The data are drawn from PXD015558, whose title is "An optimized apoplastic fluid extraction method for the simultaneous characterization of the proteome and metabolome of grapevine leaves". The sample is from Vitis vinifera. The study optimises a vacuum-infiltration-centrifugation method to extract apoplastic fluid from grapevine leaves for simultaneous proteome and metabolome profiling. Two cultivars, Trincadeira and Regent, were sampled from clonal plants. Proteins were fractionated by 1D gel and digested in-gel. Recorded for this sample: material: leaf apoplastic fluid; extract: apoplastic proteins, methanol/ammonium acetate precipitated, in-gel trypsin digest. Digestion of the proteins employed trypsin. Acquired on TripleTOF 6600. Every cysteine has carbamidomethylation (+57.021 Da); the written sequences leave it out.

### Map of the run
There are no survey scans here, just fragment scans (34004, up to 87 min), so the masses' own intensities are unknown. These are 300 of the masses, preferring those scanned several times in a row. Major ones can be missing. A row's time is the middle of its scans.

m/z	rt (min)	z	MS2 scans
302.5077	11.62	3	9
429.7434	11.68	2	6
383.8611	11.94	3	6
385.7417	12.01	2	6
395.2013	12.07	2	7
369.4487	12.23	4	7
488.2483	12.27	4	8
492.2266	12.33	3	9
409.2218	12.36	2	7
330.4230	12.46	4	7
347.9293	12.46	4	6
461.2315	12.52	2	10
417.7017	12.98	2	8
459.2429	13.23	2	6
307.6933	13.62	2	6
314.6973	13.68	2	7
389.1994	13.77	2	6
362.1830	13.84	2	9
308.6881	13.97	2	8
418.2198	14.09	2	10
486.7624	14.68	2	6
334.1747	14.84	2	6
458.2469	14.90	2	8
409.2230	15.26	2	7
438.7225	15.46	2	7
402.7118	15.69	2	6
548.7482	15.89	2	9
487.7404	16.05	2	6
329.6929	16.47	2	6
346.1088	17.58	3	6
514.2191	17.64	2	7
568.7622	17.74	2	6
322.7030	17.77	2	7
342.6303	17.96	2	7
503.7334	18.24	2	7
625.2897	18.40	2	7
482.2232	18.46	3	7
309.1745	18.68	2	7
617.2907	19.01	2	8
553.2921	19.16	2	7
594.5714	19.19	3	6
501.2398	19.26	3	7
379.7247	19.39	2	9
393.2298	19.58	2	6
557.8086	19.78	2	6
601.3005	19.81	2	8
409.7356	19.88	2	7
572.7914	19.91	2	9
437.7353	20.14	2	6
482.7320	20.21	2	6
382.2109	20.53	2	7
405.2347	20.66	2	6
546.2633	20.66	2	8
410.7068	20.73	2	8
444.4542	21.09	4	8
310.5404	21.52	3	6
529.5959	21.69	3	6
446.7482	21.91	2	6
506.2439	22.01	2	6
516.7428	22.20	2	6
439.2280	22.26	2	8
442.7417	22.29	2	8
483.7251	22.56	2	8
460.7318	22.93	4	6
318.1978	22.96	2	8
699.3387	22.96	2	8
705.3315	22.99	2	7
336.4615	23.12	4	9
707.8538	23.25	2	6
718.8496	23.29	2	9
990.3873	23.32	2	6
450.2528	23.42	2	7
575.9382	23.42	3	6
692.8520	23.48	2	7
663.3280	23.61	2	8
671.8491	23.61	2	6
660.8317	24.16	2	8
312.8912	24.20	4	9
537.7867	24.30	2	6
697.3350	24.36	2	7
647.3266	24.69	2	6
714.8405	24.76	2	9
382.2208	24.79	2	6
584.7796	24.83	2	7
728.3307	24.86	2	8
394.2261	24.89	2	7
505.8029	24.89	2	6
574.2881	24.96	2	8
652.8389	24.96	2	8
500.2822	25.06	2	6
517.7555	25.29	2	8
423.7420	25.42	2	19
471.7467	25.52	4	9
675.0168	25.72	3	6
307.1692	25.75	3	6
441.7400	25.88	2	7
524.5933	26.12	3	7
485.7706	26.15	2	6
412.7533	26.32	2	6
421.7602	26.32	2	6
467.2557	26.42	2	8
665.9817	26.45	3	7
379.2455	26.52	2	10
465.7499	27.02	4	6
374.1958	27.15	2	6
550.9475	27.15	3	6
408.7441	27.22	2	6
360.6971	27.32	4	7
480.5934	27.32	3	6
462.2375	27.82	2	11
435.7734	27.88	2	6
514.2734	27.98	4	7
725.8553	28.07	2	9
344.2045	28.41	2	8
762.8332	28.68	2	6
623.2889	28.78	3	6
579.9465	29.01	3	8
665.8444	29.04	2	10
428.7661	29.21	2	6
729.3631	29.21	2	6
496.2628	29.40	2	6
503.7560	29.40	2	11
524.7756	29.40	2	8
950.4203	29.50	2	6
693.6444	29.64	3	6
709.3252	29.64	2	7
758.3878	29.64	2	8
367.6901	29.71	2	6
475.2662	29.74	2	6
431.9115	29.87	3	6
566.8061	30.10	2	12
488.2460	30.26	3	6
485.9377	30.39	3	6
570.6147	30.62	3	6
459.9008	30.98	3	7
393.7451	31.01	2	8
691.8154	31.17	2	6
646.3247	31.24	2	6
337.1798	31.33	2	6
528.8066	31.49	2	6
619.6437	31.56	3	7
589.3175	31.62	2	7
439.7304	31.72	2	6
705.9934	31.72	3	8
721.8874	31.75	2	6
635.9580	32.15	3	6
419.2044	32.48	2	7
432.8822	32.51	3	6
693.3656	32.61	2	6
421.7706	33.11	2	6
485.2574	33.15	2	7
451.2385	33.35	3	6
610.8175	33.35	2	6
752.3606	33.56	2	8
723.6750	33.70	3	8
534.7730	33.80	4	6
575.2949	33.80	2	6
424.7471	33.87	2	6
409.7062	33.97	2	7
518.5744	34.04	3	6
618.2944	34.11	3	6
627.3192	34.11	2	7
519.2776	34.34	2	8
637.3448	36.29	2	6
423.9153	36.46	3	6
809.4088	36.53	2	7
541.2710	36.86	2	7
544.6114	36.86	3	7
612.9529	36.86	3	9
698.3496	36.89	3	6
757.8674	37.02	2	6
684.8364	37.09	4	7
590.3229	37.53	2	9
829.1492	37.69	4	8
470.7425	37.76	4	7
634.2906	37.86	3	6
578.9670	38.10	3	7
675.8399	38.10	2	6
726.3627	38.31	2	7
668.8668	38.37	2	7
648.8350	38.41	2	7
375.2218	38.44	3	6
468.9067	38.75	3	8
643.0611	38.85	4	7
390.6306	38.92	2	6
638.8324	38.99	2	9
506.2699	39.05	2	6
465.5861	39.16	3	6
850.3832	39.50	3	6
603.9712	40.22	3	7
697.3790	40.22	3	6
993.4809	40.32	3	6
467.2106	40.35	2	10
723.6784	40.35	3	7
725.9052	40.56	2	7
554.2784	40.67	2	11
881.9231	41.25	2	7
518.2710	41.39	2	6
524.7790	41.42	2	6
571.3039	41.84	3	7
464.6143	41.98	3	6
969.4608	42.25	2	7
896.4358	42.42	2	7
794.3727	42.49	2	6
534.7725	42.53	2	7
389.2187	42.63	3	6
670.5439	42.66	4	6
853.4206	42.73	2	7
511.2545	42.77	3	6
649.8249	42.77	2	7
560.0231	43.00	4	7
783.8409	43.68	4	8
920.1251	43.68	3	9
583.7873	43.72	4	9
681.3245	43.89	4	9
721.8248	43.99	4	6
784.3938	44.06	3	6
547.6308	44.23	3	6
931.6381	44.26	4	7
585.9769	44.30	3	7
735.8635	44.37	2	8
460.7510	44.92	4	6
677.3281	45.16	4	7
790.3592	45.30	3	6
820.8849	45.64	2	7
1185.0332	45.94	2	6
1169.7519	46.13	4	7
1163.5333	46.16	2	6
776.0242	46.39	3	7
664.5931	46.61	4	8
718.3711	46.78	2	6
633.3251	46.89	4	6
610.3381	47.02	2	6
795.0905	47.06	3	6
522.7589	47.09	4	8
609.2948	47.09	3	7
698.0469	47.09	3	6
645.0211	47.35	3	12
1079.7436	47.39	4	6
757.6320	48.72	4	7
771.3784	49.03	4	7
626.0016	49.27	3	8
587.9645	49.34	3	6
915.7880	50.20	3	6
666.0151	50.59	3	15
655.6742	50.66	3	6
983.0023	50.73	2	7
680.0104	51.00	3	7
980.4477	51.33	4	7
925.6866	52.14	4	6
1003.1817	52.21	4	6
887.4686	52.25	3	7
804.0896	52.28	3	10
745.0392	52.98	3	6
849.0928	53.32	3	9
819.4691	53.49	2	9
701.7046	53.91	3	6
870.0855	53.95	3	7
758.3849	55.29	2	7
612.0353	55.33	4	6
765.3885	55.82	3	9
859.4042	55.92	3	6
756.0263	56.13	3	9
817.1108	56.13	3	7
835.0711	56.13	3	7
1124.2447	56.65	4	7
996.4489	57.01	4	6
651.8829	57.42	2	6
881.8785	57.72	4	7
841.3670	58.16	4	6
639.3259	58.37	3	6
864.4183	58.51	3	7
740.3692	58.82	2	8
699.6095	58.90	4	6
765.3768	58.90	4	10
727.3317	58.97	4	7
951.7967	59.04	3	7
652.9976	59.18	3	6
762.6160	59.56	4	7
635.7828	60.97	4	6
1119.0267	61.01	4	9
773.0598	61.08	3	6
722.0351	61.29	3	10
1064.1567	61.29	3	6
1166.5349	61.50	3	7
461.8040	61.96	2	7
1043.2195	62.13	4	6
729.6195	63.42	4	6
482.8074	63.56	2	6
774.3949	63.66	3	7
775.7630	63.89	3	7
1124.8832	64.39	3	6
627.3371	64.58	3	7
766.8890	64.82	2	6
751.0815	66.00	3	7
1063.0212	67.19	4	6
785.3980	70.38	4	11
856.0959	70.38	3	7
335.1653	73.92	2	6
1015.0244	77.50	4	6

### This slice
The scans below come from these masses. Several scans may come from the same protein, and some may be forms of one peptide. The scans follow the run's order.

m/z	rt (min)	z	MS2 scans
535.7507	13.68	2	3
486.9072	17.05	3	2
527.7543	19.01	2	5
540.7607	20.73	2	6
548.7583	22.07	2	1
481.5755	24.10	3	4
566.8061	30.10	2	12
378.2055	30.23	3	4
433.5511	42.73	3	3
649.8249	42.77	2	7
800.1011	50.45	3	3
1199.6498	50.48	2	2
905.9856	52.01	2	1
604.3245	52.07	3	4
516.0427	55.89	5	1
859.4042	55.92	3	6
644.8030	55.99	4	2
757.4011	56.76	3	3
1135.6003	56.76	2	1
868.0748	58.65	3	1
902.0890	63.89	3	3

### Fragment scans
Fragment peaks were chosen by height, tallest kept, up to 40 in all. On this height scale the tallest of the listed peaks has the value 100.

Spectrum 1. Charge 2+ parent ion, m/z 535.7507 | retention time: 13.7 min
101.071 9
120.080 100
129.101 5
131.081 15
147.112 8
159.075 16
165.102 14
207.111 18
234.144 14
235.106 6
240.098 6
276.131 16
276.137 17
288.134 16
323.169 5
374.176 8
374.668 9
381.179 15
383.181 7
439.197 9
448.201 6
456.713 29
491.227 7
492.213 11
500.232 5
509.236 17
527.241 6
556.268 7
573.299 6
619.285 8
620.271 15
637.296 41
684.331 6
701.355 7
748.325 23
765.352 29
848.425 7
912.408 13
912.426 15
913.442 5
Ion assignments: Q immonium at 101.071, F immonium at 120.080, y1-H2O at 129.101, a2 at 131.081, y1 at 147.112, b2 at 159.075, internal SF-CO at 207.111, y2 at 234.144, internal SF at 235.106, internal FQ at 276.131, b3-H2O at 288.134, y6-H2O++ at 374.176, y6-NH3++ at 374.668, y3 at 381.179, y6++ at 383.181, y7-NH3++ at 448.201, y7++ at 456.713, y4-H2O at 491.227, y4-NH3 at 492.213, y8++ at 500.232, y4 at 509.236, p-NH3++ at 527.241, y5-CH4SO at 573.299, y5-H2O at 619.285, y5-NH3 at 620.271, y5 at 637.296, y6-CH4SO at 701.355, y6-NH3 at 748.325, y6 at 765.352, y7-CH4SO at 848.425, y7 at 912.426, y7 M+1 at 913.442
Possible identities:
  ASFQQQM[Oxidation]SK | 99%
From: Aspartyl protease family protein (VvCHDp000181_0, A0A438KEB6)

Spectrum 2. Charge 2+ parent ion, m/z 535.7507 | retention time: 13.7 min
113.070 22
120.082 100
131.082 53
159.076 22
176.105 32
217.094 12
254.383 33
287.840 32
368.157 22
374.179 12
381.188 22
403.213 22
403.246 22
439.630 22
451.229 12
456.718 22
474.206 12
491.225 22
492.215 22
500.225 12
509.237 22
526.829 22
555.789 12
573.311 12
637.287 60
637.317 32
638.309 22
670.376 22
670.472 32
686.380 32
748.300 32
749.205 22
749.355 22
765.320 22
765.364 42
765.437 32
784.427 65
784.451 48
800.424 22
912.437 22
The same precursor as scan 1 and at about the same time. The peaks in common include scan 1's b2, y3, y4, y5, y6, y7, y7++ and y8++.
Ion assignments: F immonium at 120.082, a2 at 131.082, b2 at 159.076, y6-H2O++ at 374.179, y3 at 381.188, y7++ at 456.718, y4-H2O at 491.225, y4-NH3 at 492.215, y8++ at 500.225, y4 at 509.237, y5 at 637.287, y6-NH3 at 748.300, y6 at 765.364, y7 at 912.437
Possible identities:
  ASFQQQM[Oxidation]SK | 99%
From: Aspartyl protease family protein (VvCHDp000181_0, A0A438KEB6)

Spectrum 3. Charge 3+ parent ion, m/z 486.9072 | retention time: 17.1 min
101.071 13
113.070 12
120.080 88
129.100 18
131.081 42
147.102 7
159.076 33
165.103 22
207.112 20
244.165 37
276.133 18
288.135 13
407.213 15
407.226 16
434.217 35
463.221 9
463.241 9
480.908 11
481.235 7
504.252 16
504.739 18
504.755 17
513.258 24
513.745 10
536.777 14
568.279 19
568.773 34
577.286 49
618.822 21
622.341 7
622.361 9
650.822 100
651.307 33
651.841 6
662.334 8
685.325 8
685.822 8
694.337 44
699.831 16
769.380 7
Compared with scan 1, this peptide measures about 388.21 Da heavier. The peaks in common include that scan's b2. Moved by the same mass, divided by the ion's charge: that scan's y2 to 622.361 (y5 here), y3 to 769.380 (y6 here), y6++ to 577.286 (y9++ here), y7++ to 650.822 (y10++ here), y8++ to 694.337 (y11++ here).
Ion assignments: Q immonium at 101.071, F immonium at 120.080, y1-H2O at 129.100, a2 at 131.081, b2 at 159.076, y2 at 244.165, internal FQ at 276.133, b3-H2O at 288.135, y3 at 407.226, y10+++ at 434.217, y11+++ at 463.221, p-H2O+++ at 480.908, p-NH3+++ at 481.235, y8-H2O++ at 504.252, y8-NH3++ at 504.739, y8-H2O++ M+1 at 504.755, y8++ at 513.258, y9-H2O++ at 568.279, y9-NH3++ at 568.773, y9++ at 577.286, y10-CH4SO++ at 618.822, y5 at 622.361, y10++ at 650.822, y11-CH4SO++ at 662.334, y11-H2O++ at 685.325, y11-NH3++ at 685.822, y11++ at 694.337, y6 at 769.380
Possible identities:
  ASFQQQM[Oxidation]SKYPK | 99%
From: Aspartyl protease family protein (VvCHDp000181_0, A0A438KEB6)

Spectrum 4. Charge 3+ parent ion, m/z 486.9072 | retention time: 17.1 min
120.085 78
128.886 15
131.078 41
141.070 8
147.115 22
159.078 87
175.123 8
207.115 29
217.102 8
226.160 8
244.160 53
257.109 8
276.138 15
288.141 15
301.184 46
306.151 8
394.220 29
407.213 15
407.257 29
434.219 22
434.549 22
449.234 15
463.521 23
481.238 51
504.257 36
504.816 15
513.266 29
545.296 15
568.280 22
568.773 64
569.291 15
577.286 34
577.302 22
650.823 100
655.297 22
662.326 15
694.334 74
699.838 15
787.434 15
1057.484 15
The same precursor as scan 3 and at about the same time. The peaks in common include that scan's b2, y2, y8++, y9++, y10++ and y11++.
Ion assignments: a2 at 131.078, b2-H2O at 141.070, y1 at 147.115, b2 at 159.078, y2-H2O at 226.160, y2 at 244.160, internal FQ at 276.138, b3-H2O at 288.141, b3 at 306.151, y3 at 407.213, b4 at 434.219, y7++ at 449.234, p-NH3+++ at 481.238, y8-H2O++ at 504.257, y8++ at 513.266, y9-CH4SO++ at 545.296, y9-H2O++ at 568.280, y9-NH3++ at 568.773, y9++ at 577.286, y10++ at 650.823, y11++ at 694.334
Possible identities:
  ASFQQQM[Oxidation]SKYPK | 99%
From: Aspartyl protease family protein (VvCHDp000181_0, A0A438KEB6)

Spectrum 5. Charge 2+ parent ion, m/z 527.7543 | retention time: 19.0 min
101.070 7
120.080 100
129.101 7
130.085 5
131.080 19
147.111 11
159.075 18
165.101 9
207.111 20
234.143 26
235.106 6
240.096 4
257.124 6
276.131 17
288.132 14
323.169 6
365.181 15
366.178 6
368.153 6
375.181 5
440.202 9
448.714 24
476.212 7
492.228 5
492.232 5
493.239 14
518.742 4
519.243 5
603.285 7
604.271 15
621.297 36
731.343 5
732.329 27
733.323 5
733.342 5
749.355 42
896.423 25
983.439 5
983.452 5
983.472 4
Compared with scan 1, the neutral mass is about 15.99 Da lighter. The peaks in common include scan 1's b2, y1 and y2. Moved by the same mass, divided by the ion's charge: that scan's y3 to 365.181, y4 to 493.239, y5 to 621.297, y6 to 749.355, y6++ to 375.181.
Ion assignments: Q immonium at 101.070, F immonium at 120.080, y1-H2O at 129.101, y1-NH3 at 130.085, a2 at 131.080, y1 at 147.111, b2 at 159.075, internal SF-CO at 207.111, y2 at 234.143, internal SF at 235.106, internal QQ at 257.124, internal FQ at 276.131, b3-H2O at 288.132, y3 at 365.181, y6-H2O++ at 366.178, y6++ at 375.181, y7-NH3++ at 440.202, y7++ at 448.714, y4-NH3 at 476.212, y8++ at 492.232, y4 at 493.239, p-H2O++ at 518.742, p-H2O++ M+1 at 519.243, y5-H2O at 603.285, y5-NH3 at 604.271, y5 at 621.297, y6-H2O at 731.343, y6-NH3 at 732.329, y6-NH3 M+1 at 733.323, y6-NH3 M+1 at 733.342, y6 at 749.355, y7 at 896.423, y8 at 983.452
Possible identities:
  ASFQQQMSK | 99%
From: Aspartyl protease family protein (VvCHDp000181_0, A0A438KEB6)

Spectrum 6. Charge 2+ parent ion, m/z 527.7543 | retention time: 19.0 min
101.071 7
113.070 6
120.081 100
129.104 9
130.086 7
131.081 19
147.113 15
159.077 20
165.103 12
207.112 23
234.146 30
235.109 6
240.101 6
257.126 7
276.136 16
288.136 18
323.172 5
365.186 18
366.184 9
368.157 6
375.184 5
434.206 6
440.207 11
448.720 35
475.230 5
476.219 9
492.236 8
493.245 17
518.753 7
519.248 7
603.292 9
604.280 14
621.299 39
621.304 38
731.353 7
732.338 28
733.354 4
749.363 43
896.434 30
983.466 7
The same precursor as scan 5 and at about the same time. The peaks in common include that scan's y4, y5, y6, y6++, y7, y7++, y8 and y8++.
Ion assignments: Q immonium at 101.071, F immonium at 120.081, y1-H2O at 129.104, y1-NH3 at 130.086, a2 at 131.081, y1 at 147.113, b2 at 159.077, internal SF-CO at 207.112, y2 at 234.146, internal SF at 235.109, internal QQ at 257.126, internal FQ at 276.136, b3-H2O at 288.136, y3 at 365.186, y6-H2O++ at 366.184, y6++ at 375.184, b4 at 434.206, y7-NH3++ at 440.207, y7++ at 448.720, y4-H2O at 475.230, y4-NH3 at 476.219, y8++ at 492.236, y4 at 493.245, p-H2O++ at 518.753, p-H2O++ M+1 at 519.248, y5-H2O at 603.292, y5-NH3 at 604.280, y5 at 621.304, y6-H2O at 731.353, y6-NH3 at 732.338, y6 at 749.363, y7 at 896.434, y8 at 983.466
Possible identities:
  ASFQQQMSK | 99%
From: Aspartyl protease family protein (VvCHDp000181_0, A0A438KEB6)

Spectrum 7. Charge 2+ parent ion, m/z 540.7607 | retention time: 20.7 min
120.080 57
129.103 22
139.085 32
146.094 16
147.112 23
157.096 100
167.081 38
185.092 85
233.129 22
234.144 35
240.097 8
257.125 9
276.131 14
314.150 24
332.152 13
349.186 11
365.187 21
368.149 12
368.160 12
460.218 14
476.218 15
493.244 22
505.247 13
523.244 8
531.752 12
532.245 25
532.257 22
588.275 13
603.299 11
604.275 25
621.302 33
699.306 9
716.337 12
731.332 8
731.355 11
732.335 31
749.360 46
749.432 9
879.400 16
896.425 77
Relative to scan 5, this peptide measures about 26.01 Da heavier. Shared peaks include scan 5's y1, y2, y3, y4, y5, y6 and y7. Shifted by that mass: that scan's b2 to 185.092.
Ion assignments: F immonium at 120.080, y1-H2O at 129.103, y1 at 147.112, a2 at 157.096, b2-H2O at 167.081, b2 at 185.092, y2 at 234.144, internal QQ at 257.125, internal FQ at 276.131, b3-H2O at 314.150, y3 at 365.187, b4 at 460.218, y4-NH3 at 476.218, y4 at 493.244, p-H2O++ at 531.752, p-NH3++ at 532.245, b5 at 588.275, y5-NH3 at 604.275, y5 at 621.302, b6-NH3 at 699.306, b6 at 716.337, y6-H2O at 731.355, y6-NH3 at 732.335, y6 at 749.360, y7-NH3 at 879.400, y7 at 896.425
Possible identities:
  [Delta:H(2)C(2)]-ASFQQQMSK | 90%
From: Aspartyl protease family protein (VvCHDp000181_0, A0A438KEB6)

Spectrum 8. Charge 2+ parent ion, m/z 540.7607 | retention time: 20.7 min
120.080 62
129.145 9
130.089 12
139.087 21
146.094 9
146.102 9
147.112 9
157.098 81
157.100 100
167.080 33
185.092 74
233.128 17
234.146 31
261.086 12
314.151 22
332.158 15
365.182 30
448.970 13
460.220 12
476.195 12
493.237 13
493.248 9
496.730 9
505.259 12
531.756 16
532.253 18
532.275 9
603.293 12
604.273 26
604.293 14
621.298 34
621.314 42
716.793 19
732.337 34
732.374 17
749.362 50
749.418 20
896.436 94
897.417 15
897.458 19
The same precursor as scan 7 and at about the same time. The peaks in common include that scan's b4, y1, y2, y3, y4, y5, y6 and y7.
Ion assignments: F immonium at 120.080, y1-NH3 at 130.089, y1 at 147.112, a2 at 157.098, b2-H2O at 167.080, b2 at 185.092, y2 at 234.146, b3-H2O at 314.151, b3 at 332.158, y3 at 365.182, b4 at 460.220, y4 at 493.248, p-H2O++ at 531.756, p-NH3++ at 532.253, y5-H2O at 603.293, y5-NH3 at 604.273, y5 at 621.298, y6-NH3 at 732.337, y6 at 749.362, y7 at 896.436
Possible identities:
  [Delta:H(2)C(2)]-ASFQQQMSK | 90%
From: Aspartyl protease family protein (VvCHDp000181_0, A0A438KEB6)

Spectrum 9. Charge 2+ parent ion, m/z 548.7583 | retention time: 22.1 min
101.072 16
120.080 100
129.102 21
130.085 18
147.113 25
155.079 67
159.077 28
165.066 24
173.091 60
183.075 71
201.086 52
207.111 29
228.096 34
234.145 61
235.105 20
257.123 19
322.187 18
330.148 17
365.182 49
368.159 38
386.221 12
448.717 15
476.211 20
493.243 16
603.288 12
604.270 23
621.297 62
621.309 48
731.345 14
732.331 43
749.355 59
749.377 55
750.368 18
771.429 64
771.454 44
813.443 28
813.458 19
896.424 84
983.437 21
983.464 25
Compared with scan 5, this peptide measures about 42.01 Da heavier. The peaks in common include that scan's y2, y3, y4, y5, y6, y7, y7++ and y8. Moved by the same mass: that scan's b2 to 201.086.
Ion assignments: Q immonium at 101.072, F immonium at 120.080, y1-H2O at 129.102, y1-NH3 at 130.085, y1 at 147.113, a2 at 173.091, b2-H2O at 183.075, b2 at 201.086, internal SF-CO at 207.111, y2 at 234.145, internal SF at 235.105, internal QQ at 257.123, b3-H2O at 330.148, y3 at 365.182, y7++ at 448.717, b4 at 476.211, y4 at 493.243, y5-H2O at 603.288, b5 at 604.270, y5 at 621.297, y6-H2O at 731.345, b6 at 732.331, y6 at 749.355, y6 M+1 at 750.368, y7 at 896.424, y8 at 983.464
Possible identities:
  [Acetyl]-ASFQQQMSK | 90%
From: Aspartyl protease family protein (VvCHDp000181_0, A0A438KEB6)

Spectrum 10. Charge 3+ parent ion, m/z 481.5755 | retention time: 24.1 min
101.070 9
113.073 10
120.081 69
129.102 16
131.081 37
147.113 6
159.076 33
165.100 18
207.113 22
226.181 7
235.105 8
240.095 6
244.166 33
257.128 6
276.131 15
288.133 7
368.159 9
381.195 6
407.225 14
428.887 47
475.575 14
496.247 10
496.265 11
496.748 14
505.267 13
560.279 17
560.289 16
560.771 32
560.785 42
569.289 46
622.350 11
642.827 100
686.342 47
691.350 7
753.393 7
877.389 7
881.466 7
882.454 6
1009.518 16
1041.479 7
Against scan 3, the neutral mass is about 16.00 Da lighter. Shared peaks include scan 3's b2, y2, y3 and y5. Moved by the same mass, divided by the ion's charge: scan 3's y6 to 753.393, y8++ to 505.267, y9++ to 569.289, y10++ to 642.827, y10+++ to 428.887.
Ion assignments: Q immonium at 101.070, F immonium at 120.081, y1-H2O at 129.102, a2 at 131.081, y1 at 147.113, b2 at 159.076, internal SF-CO at 207.113, internal SF at 235.105, y2 at 244.166, internal QQ at 257.128, internal FQ at 276.131, b3-H2O at 288.133, y3 at 407.225, y10+++ at 428.887, p-H2O+++ at 475.575, y8-H2O++ at 496.247, y8-NH3++ at 496.748, y8++ at 505.267, y9-H2O++ at 560.289, y9-NH3++ at 560.771, y9++ at 569.289, y5 at 622.350, y10++ at 642.827, y11++ at 686.342, y6 at 753.393, y7 at 881.466, y7 M+1 at 882.454, y8 at 1009.518
Possible identities:
  ASFQQQMSKYPK | 99%
From: Aspartyl protease family protein (VvCHDp000181_0, A0A438KEB6)

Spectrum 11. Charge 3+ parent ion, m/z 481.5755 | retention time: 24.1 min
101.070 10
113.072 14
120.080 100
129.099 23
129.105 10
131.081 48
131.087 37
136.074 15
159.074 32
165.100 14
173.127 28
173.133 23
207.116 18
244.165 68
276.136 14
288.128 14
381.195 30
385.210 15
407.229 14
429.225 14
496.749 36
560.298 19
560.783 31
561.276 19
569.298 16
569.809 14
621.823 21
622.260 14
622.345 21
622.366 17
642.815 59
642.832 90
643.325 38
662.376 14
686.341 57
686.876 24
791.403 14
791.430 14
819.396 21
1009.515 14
Same precursor as scan 10 and at about the same time. The peaks in common include scan 10's b2, y2, y3, y8, y9++, y10++ and y11++.
Ion assignments: Q immonium at 101.070, F immonium at 120.080, y1-H2O at 129.105, a2 at 131.081, Y immonium at 136.074, b2 at 159.074, y2 at 244.165, internal FQ at 276.136, b3-H2O at 288.128, y3 at 407.229, y8-NH3++ at 496.749, y9-H2O++ at 560.298, y9-NH3++ at 560.783, y9-NH3++ M+1 at 561.276, y9++ at 569.298, y9++ M+1 at 569.809, y5 at 622.366, y10++ at 642.832, y10++ M+1 at 643.325, y11++ at 686.341, y8 at 1009.515
Possible identities:
  ASFQQQMSKYPK | 99%
From: Aspartyl protease family protein (VvCHDp000181_0, A0A438KEB6)

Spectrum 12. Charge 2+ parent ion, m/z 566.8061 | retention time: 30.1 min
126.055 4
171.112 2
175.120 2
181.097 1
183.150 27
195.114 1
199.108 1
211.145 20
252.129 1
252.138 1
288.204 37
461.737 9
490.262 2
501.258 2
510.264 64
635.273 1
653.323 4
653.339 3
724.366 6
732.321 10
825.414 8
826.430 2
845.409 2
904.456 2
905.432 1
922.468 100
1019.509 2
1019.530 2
Ion assignments: internal PT-CO at 171.112, y1 at 175.120, internal PT-H2O at 181.097, a2 at 183.150, internal PP at 195.114, internal PT at 199.108, b2 at 211.145, y2 at 288.204, y8++ at 461.737, y4 at 490.262, y9-H2O++ at 501.258, y9++ at 510.264, internal PTAYSD at 635.273, y5 at 653.323, y6 at 724.366, y7 at 825.414, y7 M+1 at 826.430, b8 at 845.409, y8-H2O at 904.456, y8 at 922.468
Possible identities:
  LPPTAYSDLR | 99%
From: Aspartyl protease family protein (VvCHDp000181_0, A0A438KEB6)

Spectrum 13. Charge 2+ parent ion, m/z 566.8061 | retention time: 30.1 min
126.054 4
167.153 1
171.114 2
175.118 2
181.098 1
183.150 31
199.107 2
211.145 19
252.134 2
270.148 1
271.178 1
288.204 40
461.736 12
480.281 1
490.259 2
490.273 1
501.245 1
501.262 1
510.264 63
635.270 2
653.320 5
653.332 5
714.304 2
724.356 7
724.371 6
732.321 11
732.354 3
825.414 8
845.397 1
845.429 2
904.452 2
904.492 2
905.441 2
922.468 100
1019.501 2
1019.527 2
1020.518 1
The same precursor as scan 12 and at about the same time. Shared peaks include scan 12's y2, y4, y5, y6, y7, y8, y8++ and y9++.
Ion assignments: internal PT-CO at 171.114, y1 at 175.118, internal PT-H2O at 181.098, a2 at 183.150, internal PT at 199.107, b2 at 211.145, internal PTA-H2O at 252.134, internal PTA at 270.148, y2-NH3 at 271.178, y2 at 288.204, y8++ at 461.736, b5 at 480.281, y4 at 490.259, y9-H2O++ at 501.262, y9++ at 510.264, internal PTAYSD at 635.270, y5 at 653.320, y6 at 724.356, y7 at 825.414, b8 at 845.397, y8-H2O at 904.452, y8-NH3 at 905.441, y8 at 922.468, y9 at 1019.527, y9 M+1 at 1020.518
Possible identities:
  LPPTAYSDLR | 99%
From: Aspartyl protease family protein (VvCHDp000181_0, A0A438KEB6)

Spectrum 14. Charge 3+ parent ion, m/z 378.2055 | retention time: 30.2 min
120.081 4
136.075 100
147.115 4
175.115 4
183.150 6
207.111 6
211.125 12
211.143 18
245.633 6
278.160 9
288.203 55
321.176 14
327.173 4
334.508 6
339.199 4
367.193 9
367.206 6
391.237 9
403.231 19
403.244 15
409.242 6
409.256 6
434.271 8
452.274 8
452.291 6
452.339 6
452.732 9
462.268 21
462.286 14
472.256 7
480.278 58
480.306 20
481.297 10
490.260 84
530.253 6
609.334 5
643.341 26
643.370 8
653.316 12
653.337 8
The same neutral mass as scan 12, in a different charge state and at about the same time. Shared peaks include scan 12's b2, y1, y2, y4 and y5.
Ion assignments: Y immonium at 136.075, y1 at 175.115, a2 at 183.150, b2 at 211.143, y4++ at 245.633, y2 at 288.203, internal PPTA at 367.193, b4-H2O at 391.237, y3 at 403.231, b4 at 409.242, a5 at 452.291, y8-H2O++ at 452.732, b5-H2O at 462.268, y4-H2O at 472.256, b5 at 480.278, y4 at 490.260, internal PPTAY at 530.253, b6 at 643.341, y5 at 653.316
Possible identities:
  LPPTAYSDLR | 99%
From: Aspartyl protease family protein (VvCHDp000181_0, A0A438KEB6)

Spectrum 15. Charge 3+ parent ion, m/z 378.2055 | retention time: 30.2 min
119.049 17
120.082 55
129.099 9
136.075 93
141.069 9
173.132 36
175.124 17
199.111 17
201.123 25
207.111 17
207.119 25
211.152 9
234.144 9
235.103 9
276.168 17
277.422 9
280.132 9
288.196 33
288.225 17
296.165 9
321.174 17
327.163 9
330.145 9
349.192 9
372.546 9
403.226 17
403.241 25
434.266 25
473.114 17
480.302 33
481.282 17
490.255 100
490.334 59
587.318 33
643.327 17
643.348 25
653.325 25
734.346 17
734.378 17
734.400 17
Same precursor as scan 14 and at about the same time. Recurring here: scan 14's b6, y2, y3, y4 and y5.
Ion assignments: Y immonium at 136.075, y1 at 175.124, b2 at 211.152, y2 at 288.196, internal PPT at 296.165, y5++ at 327.163, y3 at 403.226, y4 at 490.255, b6 at 643.348, y5 at 653.325
Possible identities:
  LPPTAYSDLR | 99%
From: Aspartyl protease family protein (VvCHDp000181_0, A0A438KEB6)

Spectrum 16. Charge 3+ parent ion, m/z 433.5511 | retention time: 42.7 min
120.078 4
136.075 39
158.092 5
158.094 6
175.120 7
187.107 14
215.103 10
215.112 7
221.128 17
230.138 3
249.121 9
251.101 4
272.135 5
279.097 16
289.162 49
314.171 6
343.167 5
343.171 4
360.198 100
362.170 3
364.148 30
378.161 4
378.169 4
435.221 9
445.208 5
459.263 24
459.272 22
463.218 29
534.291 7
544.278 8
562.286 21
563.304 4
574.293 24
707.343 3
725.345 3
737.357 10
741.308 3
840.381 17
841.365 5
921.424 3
Ion assignments: F immonium at 120.078, Y immonium at 136.075, y1-NH3 at 158.092, y1 at 175.120, internal DV-CO at 187.107, internal DV at 215.103, y2-NH3 at 215.112, a2 at 221.128, y5++ at 230.138, b2 at 249.121, internal YD-CO at 251.101, y3-NH3 at 272.135, internal YD at 279.097, y3 at 289.162, internal DVV at 314.171, y4-NH3 at 343.171, y4 at 360.198, internal FDV at 362.170, b3 at 364.148, internal VYD at 378.169, a4 at 435.221, b4-H2O at 445.208, y5 at 459.272, b4 at 463.218, a5 at 534.291, b5-H2O at 544.278, b5 at 562.286, y6 at 574.293, b6-H2O at 707.343, b6 at 725.345, y7 at 737.357, b7 at 840.381, b8-H2O at 921.424
Possible identities:
  TFDVVYDVAGGR | 99%
From: Aspartyl protease family protein (VvCHDp000181_0, A0A438KEB6)

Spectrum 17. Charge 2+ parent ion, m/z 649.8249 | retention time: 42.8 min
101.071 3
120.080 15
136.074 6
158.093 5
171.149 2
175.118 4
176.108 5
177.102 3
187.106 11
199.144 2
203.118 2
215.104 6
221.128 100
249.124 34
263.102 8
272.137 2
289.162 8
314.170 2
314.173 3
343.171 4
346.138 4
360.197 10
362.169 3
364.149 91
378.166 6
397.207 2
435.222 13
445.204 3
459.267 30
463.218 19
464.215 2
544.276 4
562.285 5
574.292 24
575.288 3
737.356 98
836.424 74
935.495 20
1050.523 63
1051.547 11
Same neutral mass as scan 16, at another charge and at about the same time. Recurring here: that scan's b4, b5, y1, y3, y4, y5, y6 and y7.
Ion assignments: F immonium at 120.080, Y immonium at 136.074, y1-NH3 at 158.093, internal VV-CO at 171.149, y1 at 175.118, internal DV-CO at 187.106, internal VV at 199.144, internal DV at 215.104, a2 at 221.128, b2 at 249.124, internal FD at 263.102, y3-NH3 at 272.137, y3 at 289.162, internal DVV at 314.170, y4-NH3 at 343.171, b3-H2O at 346.138, y4 at 360.197, internal FDV at 362.169, b3 at 364.149, internal VYD at 378.166, a4 at 435.222, b4-H2O at 445.204, y5 at 459.267, b4 at 463.218, b4 M+1 at 464.215, b5-H2O at 544.276, b5 at 562.285, y6 at 574.292, y6 M+1 at 575.288, y7 at 737.356, y8 at 836.424, y9 at 935.495, y10 at 1050.523
Possible identities:
  TFDVVYDVAGGR | 99%
From: Aspartyl protease family protein (VvCHDp000181_0, A0A438KEB6)

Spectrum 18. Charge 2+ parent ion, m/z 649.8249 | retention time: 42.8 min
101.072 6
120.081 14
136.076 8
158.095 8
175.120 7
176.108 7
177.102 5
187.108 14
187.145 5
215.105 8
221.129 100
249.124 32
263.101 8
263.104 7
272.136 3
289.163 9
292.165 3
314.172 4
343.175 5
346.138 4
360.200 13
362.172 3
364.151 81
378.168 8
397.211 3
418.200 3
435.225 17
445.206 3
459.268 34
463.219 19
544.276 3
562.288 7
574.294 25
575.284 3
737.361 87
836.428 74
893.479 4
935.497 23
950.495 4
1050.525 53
The same precursor as scan 17 and at about the same time. The peaks in common include that scan's y3, y4, y5, y6, y7, y8, y9 and y10.
Ion assignments: F immonium at 120.081, Y immonium at 136.076, y1-NH3 at 158.095, y1 at 175.120, internal DV-CO at 187.108, internal DV at 215.105, a2 at 221.129, b2 at 249.124, internal FD at 263.104, y3-NH3 at 272.136, y3 at 289.163, internal DVV at 314.172, y4-NH3 at 343.175, b3-H2O at 346.138, y4 at 360.200, internal FDV at 362.172, b3 at 364.151, internal VYD at 378.168, a4 at 435.225, b4-H2O at 445.206, y5 at 459.268, b4 at 463.219, b5-H2O at 544.276, b5 at 562.288, y6 at 574.294, y7 at 737.361, y8 at 836.428, y9 at 935.497, y10 at 1050.525
Possible identities:
  TFDVVYDVAGGR | 99%
From: Aspartyl protease family protein (VvCHDp000181_0, A0A438KEB6)

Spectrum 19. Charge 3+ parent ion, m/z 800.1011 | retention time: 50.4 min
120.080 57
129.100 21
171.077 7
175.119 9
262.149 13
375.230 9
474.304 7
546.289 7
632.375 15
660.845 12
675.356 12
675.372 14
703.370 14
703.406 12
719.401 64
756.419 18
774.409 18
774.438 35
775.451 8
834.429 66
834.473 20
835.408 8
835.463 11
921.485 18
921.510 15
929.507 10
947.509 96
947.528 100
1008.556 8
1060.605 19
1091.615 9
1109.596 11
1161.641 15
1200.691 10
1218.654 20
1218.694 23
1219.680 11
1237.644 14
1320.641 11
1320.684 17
Ion assignments: F immonium at 120.080, y1 at 175.119, y2 at 262.149, y3 at 375.230, y4 at 474.304, b11-H2O++ at 546.289, y6 at 632.375, b14-H2O++ at 660.845, b7 at 675.372, y7 at 719.401, b8-H2O at 756.419, b16-NH3++ at 774.409, b8 at 774.438, b8 M+1 at 775.451, y8 at 834.429, b9 at 921.510, y9-H2O at 929.507, y9 at 947.509, b10 at 1008.556, y10 at 1060.605, b11 at 1109.596, y11 at 1161.641, y12-H2O at 1200.691, y12 at 1218.654, b13 at 1237.644, b14-H2O at 1320.684
Possible identities:
  KLSTSASVFSTAGTIIDSGTVISR | 99%
From: Aspartyl protease family protein (VvCHDp000181_0, A0A438KEB6)

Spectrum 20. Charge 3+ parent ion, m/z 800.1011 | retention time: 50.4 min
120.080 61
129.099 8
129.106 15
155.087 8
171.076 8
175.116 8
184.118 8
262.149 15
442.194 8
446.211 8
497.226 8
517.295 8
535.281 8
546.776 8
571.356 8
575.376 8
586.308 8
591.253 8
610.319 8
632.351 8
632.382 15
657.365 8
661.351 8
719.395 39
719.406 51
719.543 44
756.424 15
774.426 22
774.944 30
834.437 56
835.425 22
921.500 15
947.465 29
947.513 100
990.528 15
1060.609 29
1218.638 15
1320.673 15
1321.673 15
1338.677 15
The same precursor as scan 19 and at about the same time. Recurring here: scan 19's y1, y2, y6, y7, y8, y9, y10 and y12.
Ion assignments: F immonium at 120.080, y1 at 175.116, y2 at 262.149, b5 at 517.295, b11-NH3++ at 546.776, b13-H2O++ at 610.319, y6 at 632.382, b7-H2O at 657.365, b14-NH3++ at 661.351, y7 at 719.406, b8-H2O at 756.424, b8 at 774.426, y8 at 834.437, b9 at 921.500, y9 at 947.513, b10-H2O at 990.528, y10 at 1060.609, y12 at 1218.638, b14-H2O at 1320.673, b14-NH3 at 1321.673, b14 at 1338.677
Possible identities:
  KLSTSASVFSTAGTIIDSGTVISR | 90%
From: Aspartyl protease family protein (VvCHDp000181_0, A0A438KEB6)

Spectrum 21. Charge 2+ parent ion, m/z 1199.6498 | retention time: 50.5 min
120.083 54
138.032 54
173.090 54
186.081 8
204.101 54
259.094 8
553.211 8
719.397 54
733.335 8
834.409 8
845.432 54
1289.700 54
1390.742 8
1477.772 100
Ion assignments: internal TA at 173.090, y7 at 719.397, y13 at 1289.700, y14 at 1390.742, y15 at 1477.772
Possible identities:
  KLSTSASVFSTAGTIIDSGTVISR | 60%
From: Aspartyl protease family protein (VvCHDp000181_0, A0A438KEB6), if the peptide is right

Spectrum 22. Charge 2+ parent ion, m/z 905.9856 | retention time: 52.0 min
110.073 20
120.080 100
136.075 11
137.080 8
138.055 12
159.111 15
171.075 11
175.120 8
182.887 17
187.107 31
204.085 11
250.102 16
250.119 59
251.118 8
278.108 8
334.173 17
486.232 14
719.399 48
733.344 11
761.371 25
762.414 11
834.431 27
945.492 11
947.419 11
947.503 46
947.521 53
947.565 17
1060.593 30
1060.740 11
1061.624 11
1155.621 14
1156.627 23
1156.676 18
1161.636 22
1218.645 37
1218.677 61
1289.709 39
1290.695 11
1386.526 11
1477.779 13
Compared with scan 19, this peptide measures about 587.32 Da lighter. The peaks in common include scan 19's y1, y7, y8, y9, y10, y11 and y12. Moved by the same mass: scan 19's b8 to 187.107 (b2 here).
Ion assignments: F immonium at 120.080, a2 at 159.111, y1 at 175.120, b2 at 187.107, b3 at 334.173, y7 at 719.399, b8-H2O at 733.344, y8 at 834.431, y9 at 947.521, y10 at 1060.593, y11 at 1161.636, y12 at 1218.677, y13 at 1289.709, y13 M+1 at 1290.695, y15 at 1477.779
Possible identities:
  SVFSTAGTIIDSGTVISR | 99%
From: Aspartyl protease family protein (VvCHDp000181_0, A0A438KEB6)

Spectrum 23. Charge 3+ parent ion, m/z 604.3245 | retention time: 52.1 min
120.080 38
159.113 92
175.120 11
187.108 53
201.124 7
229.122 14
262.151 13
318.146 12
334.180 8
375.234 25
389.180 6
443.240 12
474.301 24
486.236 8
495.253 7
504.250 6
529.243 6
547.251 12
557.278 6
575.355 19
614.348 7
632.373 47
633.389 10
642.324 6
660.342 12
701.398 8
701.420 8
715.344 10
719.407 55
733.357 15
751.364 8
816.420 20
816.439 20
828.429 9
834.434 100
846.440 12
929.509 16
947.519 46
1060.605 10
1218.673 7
Same neutral mass as scan 22, in a different charge state and at about the same time. Shared peaks include scan 22's b2, b3, y1, y7, y8, y9, y10 and y12.
Ion assignments: F immonium at 120.080, a2 at 159.113, y1 at 175.120, b2 at 187.108, internal TV at 201.124, internal ID at 229.122, y2 at 262.151, b3 at 334.180, y3 at 375.234, y4 at 474.301, b5-H2O at 504.250, y5 at 575.355, y6 at 632.373, y7-H2O at 701.398, y7 at 719.407, b8-H2O at 733.357, b8 at 751.364, y8-H2O at 816.420, y8 at 834.434, b9-H2O at 846.440, y9-H2O at 929.509, y9 at 947.519, y10 at 1060.605, y12 at 1218.673
Possible identities:
  SVFSTAGTIIDSGTVISR | 99%
From: Aspartyl protease family protein (VvCHDp000181_0, A0A438KEB6)

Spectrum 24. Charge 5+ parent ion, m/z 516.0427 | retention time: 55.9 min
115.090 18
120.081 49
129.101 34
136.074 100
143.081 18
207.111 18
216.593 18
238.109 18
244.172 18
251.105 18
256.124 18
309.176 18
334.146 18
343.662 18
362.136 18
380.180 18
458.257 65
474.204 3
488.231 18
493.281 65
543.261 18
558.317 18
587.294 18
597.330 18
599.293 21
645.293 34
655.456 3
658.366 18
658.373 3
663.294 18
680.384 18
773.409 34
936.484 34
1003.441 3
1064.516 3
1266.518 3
Ion assignments: a2 at 115.090, F immonium at 120.081, y1-H2O at 129.101, Y immonium at 136.074, b2 at 143.081, y2 at 244.172, internal PAS at 256.124, b5-H2O at 380.180, y4 at 458.257, b6-H2O at 493.281, internal PASILD at 597.330, y6 at 658.373, y7 at 773.409, y8 at 936.484, y9 at 1064.516
Possible identities:
  AAPASILDTCYDFSQYDTVDVPK | 90%
From: Aspartyl protease family protein (VvCHDp000181_0, A0A438KEB6)

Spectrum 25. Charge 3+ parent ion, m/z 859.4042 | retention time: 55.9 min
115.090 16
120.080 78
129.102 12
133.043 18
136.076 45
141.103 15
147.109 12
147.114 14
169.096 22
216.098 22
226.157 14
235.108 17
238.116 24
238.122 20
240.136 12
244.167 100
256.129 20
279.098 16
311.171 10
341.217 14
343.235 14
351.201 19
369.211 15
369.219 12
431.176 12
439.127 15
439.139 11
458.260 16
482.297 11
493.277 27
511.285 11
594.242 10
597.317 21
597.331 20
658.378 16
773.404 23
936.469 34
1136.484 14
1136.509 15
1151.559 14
Same neutral mass as scan 24, in a different charge state and at about the same time. The peaks in common include that scan's y2, y4, y6, y7 and y8.
Ion assignments: a2 at 115.090, F immonium at 120.080, y1-H2O at 129.102, C(cam) immonium at 133.043, Y immonium at 136.076, internal AP-CO at 141.103, y1 at 147.114, internal AP at 169.096, internal SQ at 216.098, y2-H2O at 226.157, internal FS at 235.108, internal PAS-H2O at 238.122, b3 at 240.136, y2 at 244.167, internal PAS at 256.129, internal YD at 279.098, b4 at 311.171, y3 at 343.235, internal PASI at 369.211, internal DTVD at 431.176, internal CYD at 439.127, y4 at 458.260, internal PASIL at 482.297, b6-H2O at 493.277, b6 at 511.285, internal PASILD at 597.331, y6 at 658.378, y7 at 773.404, y8 at 936.469, y10 at 1151.559
Possible identities:
  AAPASILDTCYDFSQYDTVDVPK | 99%
From: Aspartyl protease family protein (VvCHDp000181_0, A0A438KEB6)

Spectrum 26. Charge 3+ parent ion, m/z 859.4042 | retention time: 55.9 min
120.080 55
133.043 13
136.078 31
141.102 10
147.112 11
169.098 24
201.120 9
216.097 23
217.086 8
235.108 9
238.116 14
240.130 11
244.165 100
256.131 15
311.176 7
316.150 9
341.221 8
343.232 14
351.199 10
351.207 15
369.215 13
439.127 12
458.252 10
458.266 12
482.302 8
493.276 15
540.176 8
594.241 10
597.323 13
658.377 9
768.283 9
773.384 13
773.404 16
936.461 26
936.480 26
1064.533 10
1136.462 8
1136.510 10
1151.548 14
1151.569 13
Same precursor as scan 25 and at about the same time. Shared peaks include scan 25's y1, y2, y3, y4, y6, y7, y8 and y10.
Ion assignments: F immonium at 120.080, C(cam) immonium at 133.043, Y immonium at 136.078, internal AP-CO at 141.102, y1 at 147.112, internal AP at 169.098, internal SI at 201.120, internal SQ at 216.097, internal DT at 217.086, internal FS at 235.108, internal PAS-H2O at 238.116, b3 at 240.130, y2 at 244.165, internal PAS at 256.131, b4 at 311.176, internal DTV at 316.150, y3 at 343.232, internal PASI at 369.215, internal CYD at 439.127, y4 at 458.266, internal PASIL at 482.302, b6-H2O at 493.276, internal DTCY at 540.176, internal PASILD at 597.323, y6 at 658.377, y7 at 773.404, y8 at 936.461, y9 at 1064.533, y10 at 1151.548
Possible identities:
  AAPASILDTCYDFSQYDTVDVPK | 99%
From: Aspartyl protease family protein (VvCHDp000181_0, A0A438KEB6)

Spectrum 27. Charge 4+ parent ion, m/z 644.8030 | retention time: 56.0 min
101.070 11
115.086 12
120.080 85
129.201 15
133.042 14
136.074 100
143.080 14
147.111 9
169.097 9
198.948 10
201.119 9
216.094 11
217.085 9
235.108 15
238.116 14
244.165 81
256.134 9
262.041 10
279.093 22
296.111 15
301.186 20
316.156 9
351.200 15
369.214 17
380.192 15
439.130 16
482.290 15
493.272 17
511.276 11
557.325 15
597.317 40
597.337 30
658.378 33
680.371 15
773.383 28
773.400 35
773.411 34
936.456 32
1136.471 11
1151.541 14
Same neutral mass as scan 24, at another charge and at about the same time. Recurring here: that scan's b2, y2, y6 and y7.
Ion assignments: Q immonium at 101.070, a2 at 115.086, F immonium at 120.080, C(cam) immonium at 133.042, Y immonium at 136.074, b2 at 143.080, y1 at 147.111, internal AP at 169.097, internal SI at 201.119, internal SQ at 216.094, internal FS at 235.108, y2 at 244.165, internal YD at 279.093, internal PASI at 369.214, b5-H2O at 380.192, internal CYD at 439.130, internal PASIL at 482.290, b6-H2O at 493.272, b6 at 511.276, y5 at 557.325, internal PASILD at 597.317, y6 at 658.378, y7 at 773.400, y8 at 936.456, y10 at 1151.541
Possible identities:
  AAPASILDTCYDFSQYDTVDVPK | 90%
From: Aspartyl protease family protein (VvCHDp000181_0, A0A438KEB6)

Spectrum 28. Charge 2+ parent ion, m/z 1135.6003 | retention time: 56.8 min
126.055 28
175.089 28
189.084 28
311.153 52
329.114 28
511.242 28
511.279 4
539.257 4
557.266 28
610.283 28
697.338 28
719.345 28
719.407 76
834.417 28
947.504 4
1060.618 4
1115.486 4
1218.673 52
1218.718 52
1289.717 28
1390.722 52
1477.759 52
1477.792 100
Against scan 19, this peptide measures about 128.10 Da lighter. Shared peaks include that scan's y7, y8, y9, y10 and y12.
Ion assignments: internal ST at 189.084, y7 at 719.407, y8 at 834.417, y9 at 947.504, y10 at 1060.618, y12 at 1218.673, y13 at 1289.717, y14 at 1390.722, y15 at 1477.792
Possible identities:
  LSTSASVFSTAGTIIDSGTVISR | 90%
From: Aspartyl protease family protein (VvCHDp000181_0, A0A438KEB6)

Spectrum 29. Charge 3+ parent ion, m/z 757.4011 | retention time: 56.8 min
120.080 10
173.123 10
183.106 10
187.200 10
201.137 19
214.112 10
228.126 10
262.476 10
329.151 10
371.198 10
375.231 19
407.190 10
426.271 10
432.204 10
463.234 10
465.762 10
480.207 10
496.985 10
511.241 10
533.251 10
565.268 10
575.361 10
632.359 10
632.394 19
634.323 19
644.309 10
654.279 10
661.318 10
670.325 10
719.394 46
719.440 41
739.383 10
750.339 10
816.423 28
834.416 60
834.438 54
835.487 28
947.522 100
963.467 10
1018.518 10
Relative to scan 19, the neutral mass is about 128.10 Da lighter. Shared peaks include that scan's y3, y7, y8 and y9.
Ion assignments: F immonium at 120.080, a2 at 173.123, b2-H2O at 183.106, b4-H2O at 371.198, y3 at 375.231, internal FSTA at 407.190, y9-NH3++ at 465.762, y5 at 575.361, y6 at 632.359, y7 at 719.394, y15++ at 739.383, y8-H2O at 816.423, y8 at 834.438, y9 at 947.522, b10-H2O at 963.467
Possible identities:
  LSTSASVFSTAGTIIDSGTVISR | 90%
From: Aspartyl protease family protein (VvCHDp000181_0, A0A438KEB6)

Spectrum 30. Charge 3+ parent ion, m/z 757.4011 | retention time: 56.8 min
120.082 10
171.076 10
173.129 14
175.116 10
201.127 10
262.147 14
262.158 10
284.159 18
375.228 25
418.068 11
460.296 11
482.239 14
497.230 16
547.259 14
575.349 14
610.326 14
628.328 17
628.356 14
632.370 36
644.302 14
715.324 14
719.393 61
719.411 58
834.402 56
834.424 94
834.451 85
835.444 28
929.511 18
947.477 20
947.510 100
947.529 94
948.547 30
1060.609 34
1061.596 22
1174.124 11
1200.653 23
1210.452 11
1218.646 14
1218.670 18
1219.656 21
The same precursor as scan 29 and at about the same time. The peaks in common include that scan's y3, y5, y6, y7, y8 and y9.
Ion assignments: F immonium at 120.082, a2 at 173.129, y1 at 175.116, b2 at 201.127, y2 at 262.147, b3-H2O at 284.159, y3 at 375.228, b6 at 547.259, y5 at 575.349, b7-H2O at 628.328, y6 at 632.370, y7 at 719.411, y8 at 834.424, y9-H2O at 929.511, y9 at 947.510, y10 at 1060.609, y10 M+1 at 1061.596, y12-H2O at 1200.653, y12 at 1218.670, y12 M+1 at 1219.656
Possible identities:
  LSTSASVFSTAGTIIDSGTVISR | 99%
From: Aspartyl protease family protein (VvCHDp000181_0, A0A438KEB6)

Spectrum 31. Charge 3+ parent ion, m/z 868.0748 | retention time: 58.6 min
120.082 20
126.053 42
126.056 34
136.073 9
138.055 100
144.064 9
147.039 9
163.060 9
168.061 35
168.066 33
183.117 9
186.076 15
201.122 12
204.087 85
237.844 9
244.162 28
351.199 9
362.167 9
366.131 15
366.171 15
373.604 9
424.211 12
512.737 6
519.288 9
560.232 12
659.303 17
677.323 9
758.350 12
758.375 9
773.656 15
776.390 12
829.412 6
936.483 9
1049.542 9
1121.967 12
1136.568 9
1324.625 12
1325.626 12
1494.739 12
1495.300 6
Ion assignments: F immonium at 120.082, Y immonium at 136.073, y2 at 244.162, b5 at 424.211, b6-H2O at 519.288, y8 at 936.483
Possible identities:
  [Delta:H(2)C(2)]-AAPASILDTCYDFSQYDTVDVPK | 30%
From: Aspartyl protease family protein (VvCHDp000181_0, A0A438KEB6), if the peptide is right

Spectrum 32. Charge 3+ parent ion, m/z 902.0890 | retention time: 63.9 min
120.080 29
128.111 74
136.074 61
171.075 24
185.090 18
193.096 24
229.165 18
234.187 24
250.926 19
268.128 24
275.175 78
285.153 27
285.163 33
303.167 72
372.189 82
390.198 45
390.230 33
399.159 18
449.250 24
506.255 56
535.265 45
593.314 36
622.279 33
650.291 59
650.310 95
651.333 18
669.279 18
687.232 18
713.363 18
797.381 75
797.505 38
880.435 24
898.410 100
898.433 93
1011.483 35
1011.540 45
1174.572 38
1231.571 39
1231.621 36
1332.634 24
Ion assignments: F immonium at 120.080, a1 at 128.111, Y immonium at 136.074, internal PS at 185.090, a2 at 275.175, b2-H2O at 285.163, b2 at 303.167, b3-H2O at 372.189, b3 at 390.198, y5 at 449.250, y6 at 506.255, b4-H2O at 535.265, y8 at 650.310, y9 at 797.381, y10-H2O at 880.435, y10 at 898.433, y11 at 1011.483, y12 at 1174.572, y13 at 1231.571, y14 at 1332.634
Possible identities:
  [Acetyl]-LFSYCLPSTSSSTGYLTFGSGGGTSK | 40%
From: Aspartyl protease family protein (VvCHDp000181_0, A0A438KEB6), if the peptide is right

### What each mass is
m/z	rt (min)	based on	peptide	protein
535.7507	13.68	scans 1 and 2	ASFQQQM[Oxidation]SK	Aspartyl protease family protein (A0A438KEB6)
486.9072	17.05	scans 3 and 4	ASFQQQM[Oxidation]SKYPK	Aspartyl protease family protein (A0A438KEB6)
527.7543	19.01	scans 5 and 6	ASFQQQMSK	Aspartyl protease family protein (A0A438KEB6)
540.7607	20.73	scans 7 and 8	[Delta:H(2)C(2)]-ASFQQQMSK	Aspartyl protease family protein (A0A438KEB6)
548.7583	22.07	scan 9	[Acetyl]-ASFQQQMSK	Aspartyl protease family protein (A0A438KEB6)
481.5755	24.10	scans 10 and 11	ASFQQQMSKYPK	Aspartyl protease family protein (A0A438KEB6)
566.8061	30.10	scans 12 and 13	LPPTAYSDLR	Aspartyl protease family protein (A0A438KEB6)
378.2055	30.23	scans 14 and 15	LPPTAYSDLR	Aspartyl protease family protein (A0A438KEB6)
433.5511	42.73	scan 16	TFDVVYDVAGGR	Aspartyl protease family protein (A0A438KEB6)
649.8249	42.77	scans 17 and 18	TFDVVYDVAGGR	Aspartyl protease family protein (A0A438KEB6)
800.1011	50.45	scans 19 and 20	KLSTSASVFSTAGTIIDSGTVISR	Aspartyl protease family protein (A0A438KEB6)
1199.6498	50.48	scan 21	KLSTSASVFSTAGTIIDSGTVISR (uncertain)	Aspartyl protease family protein (A0A438KEB6), if the peptide is right
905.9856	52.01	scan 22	SVFSTAGTIIDSGTVISR	Aspartyl protease family protein (A0A438KEB6)
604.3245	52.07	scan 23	SVFSTAGTIIDSGTVISR	Aspartyl protease family protein (A0A438KEB6)
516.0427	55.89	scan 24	AAPASILDTCYDFSQYDTVDVPK	Aspartyl protease family protein (A0A438KEB6)
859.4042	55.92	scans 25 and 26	AAPASILDTCYDFSQYDTVDVPK	Aspartyl protease family protein (A0A438KEB6)
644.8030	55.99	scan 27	AAPASILDTCYDFSQYDTVDVPK	Aspartyl protease family protein (A0A438KEB6)
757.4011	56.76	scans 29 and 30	LSTSASVFSTAGTIIDSGTVISR	Aspartyl protease family protein (A0A438KEB6)
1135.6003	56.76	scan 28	LSTSASVFSTAGTIIDSGTVISR	Aspartyl protease family protein (A0A438KEB6)
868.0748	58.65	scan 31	[Delta:H(2)C(2)]-AAPASILDTCYDFSQYDTVDVPK (only a guess)	Aspartyl protease family protein (A0A438KEB6), if the peptide is right
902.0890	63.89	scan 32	[Acetyl]-LFSYCLPSTSSSTGYLTFGSGGGTSK (only a guess)	Aspartyl protease family protein (A0A438KEB6), if the peptide is right

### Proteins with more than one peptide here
- Scans 1, 2, 3, 4, 5, 6, 7, 8, 9, 10, 11, 12, 13, 14, 15, 16, 17, 18, 19, 20, 22, 23, 24, 25, 26, 27, 28, 29 and 30: 8 peptides of Aspartyl protease family protein (VvCHDp000181_0, A0A438KEB6). These scans cover residues 251-319 and 369-380 of its 389 residues. Scans 21, 31 and 32 may belong here too.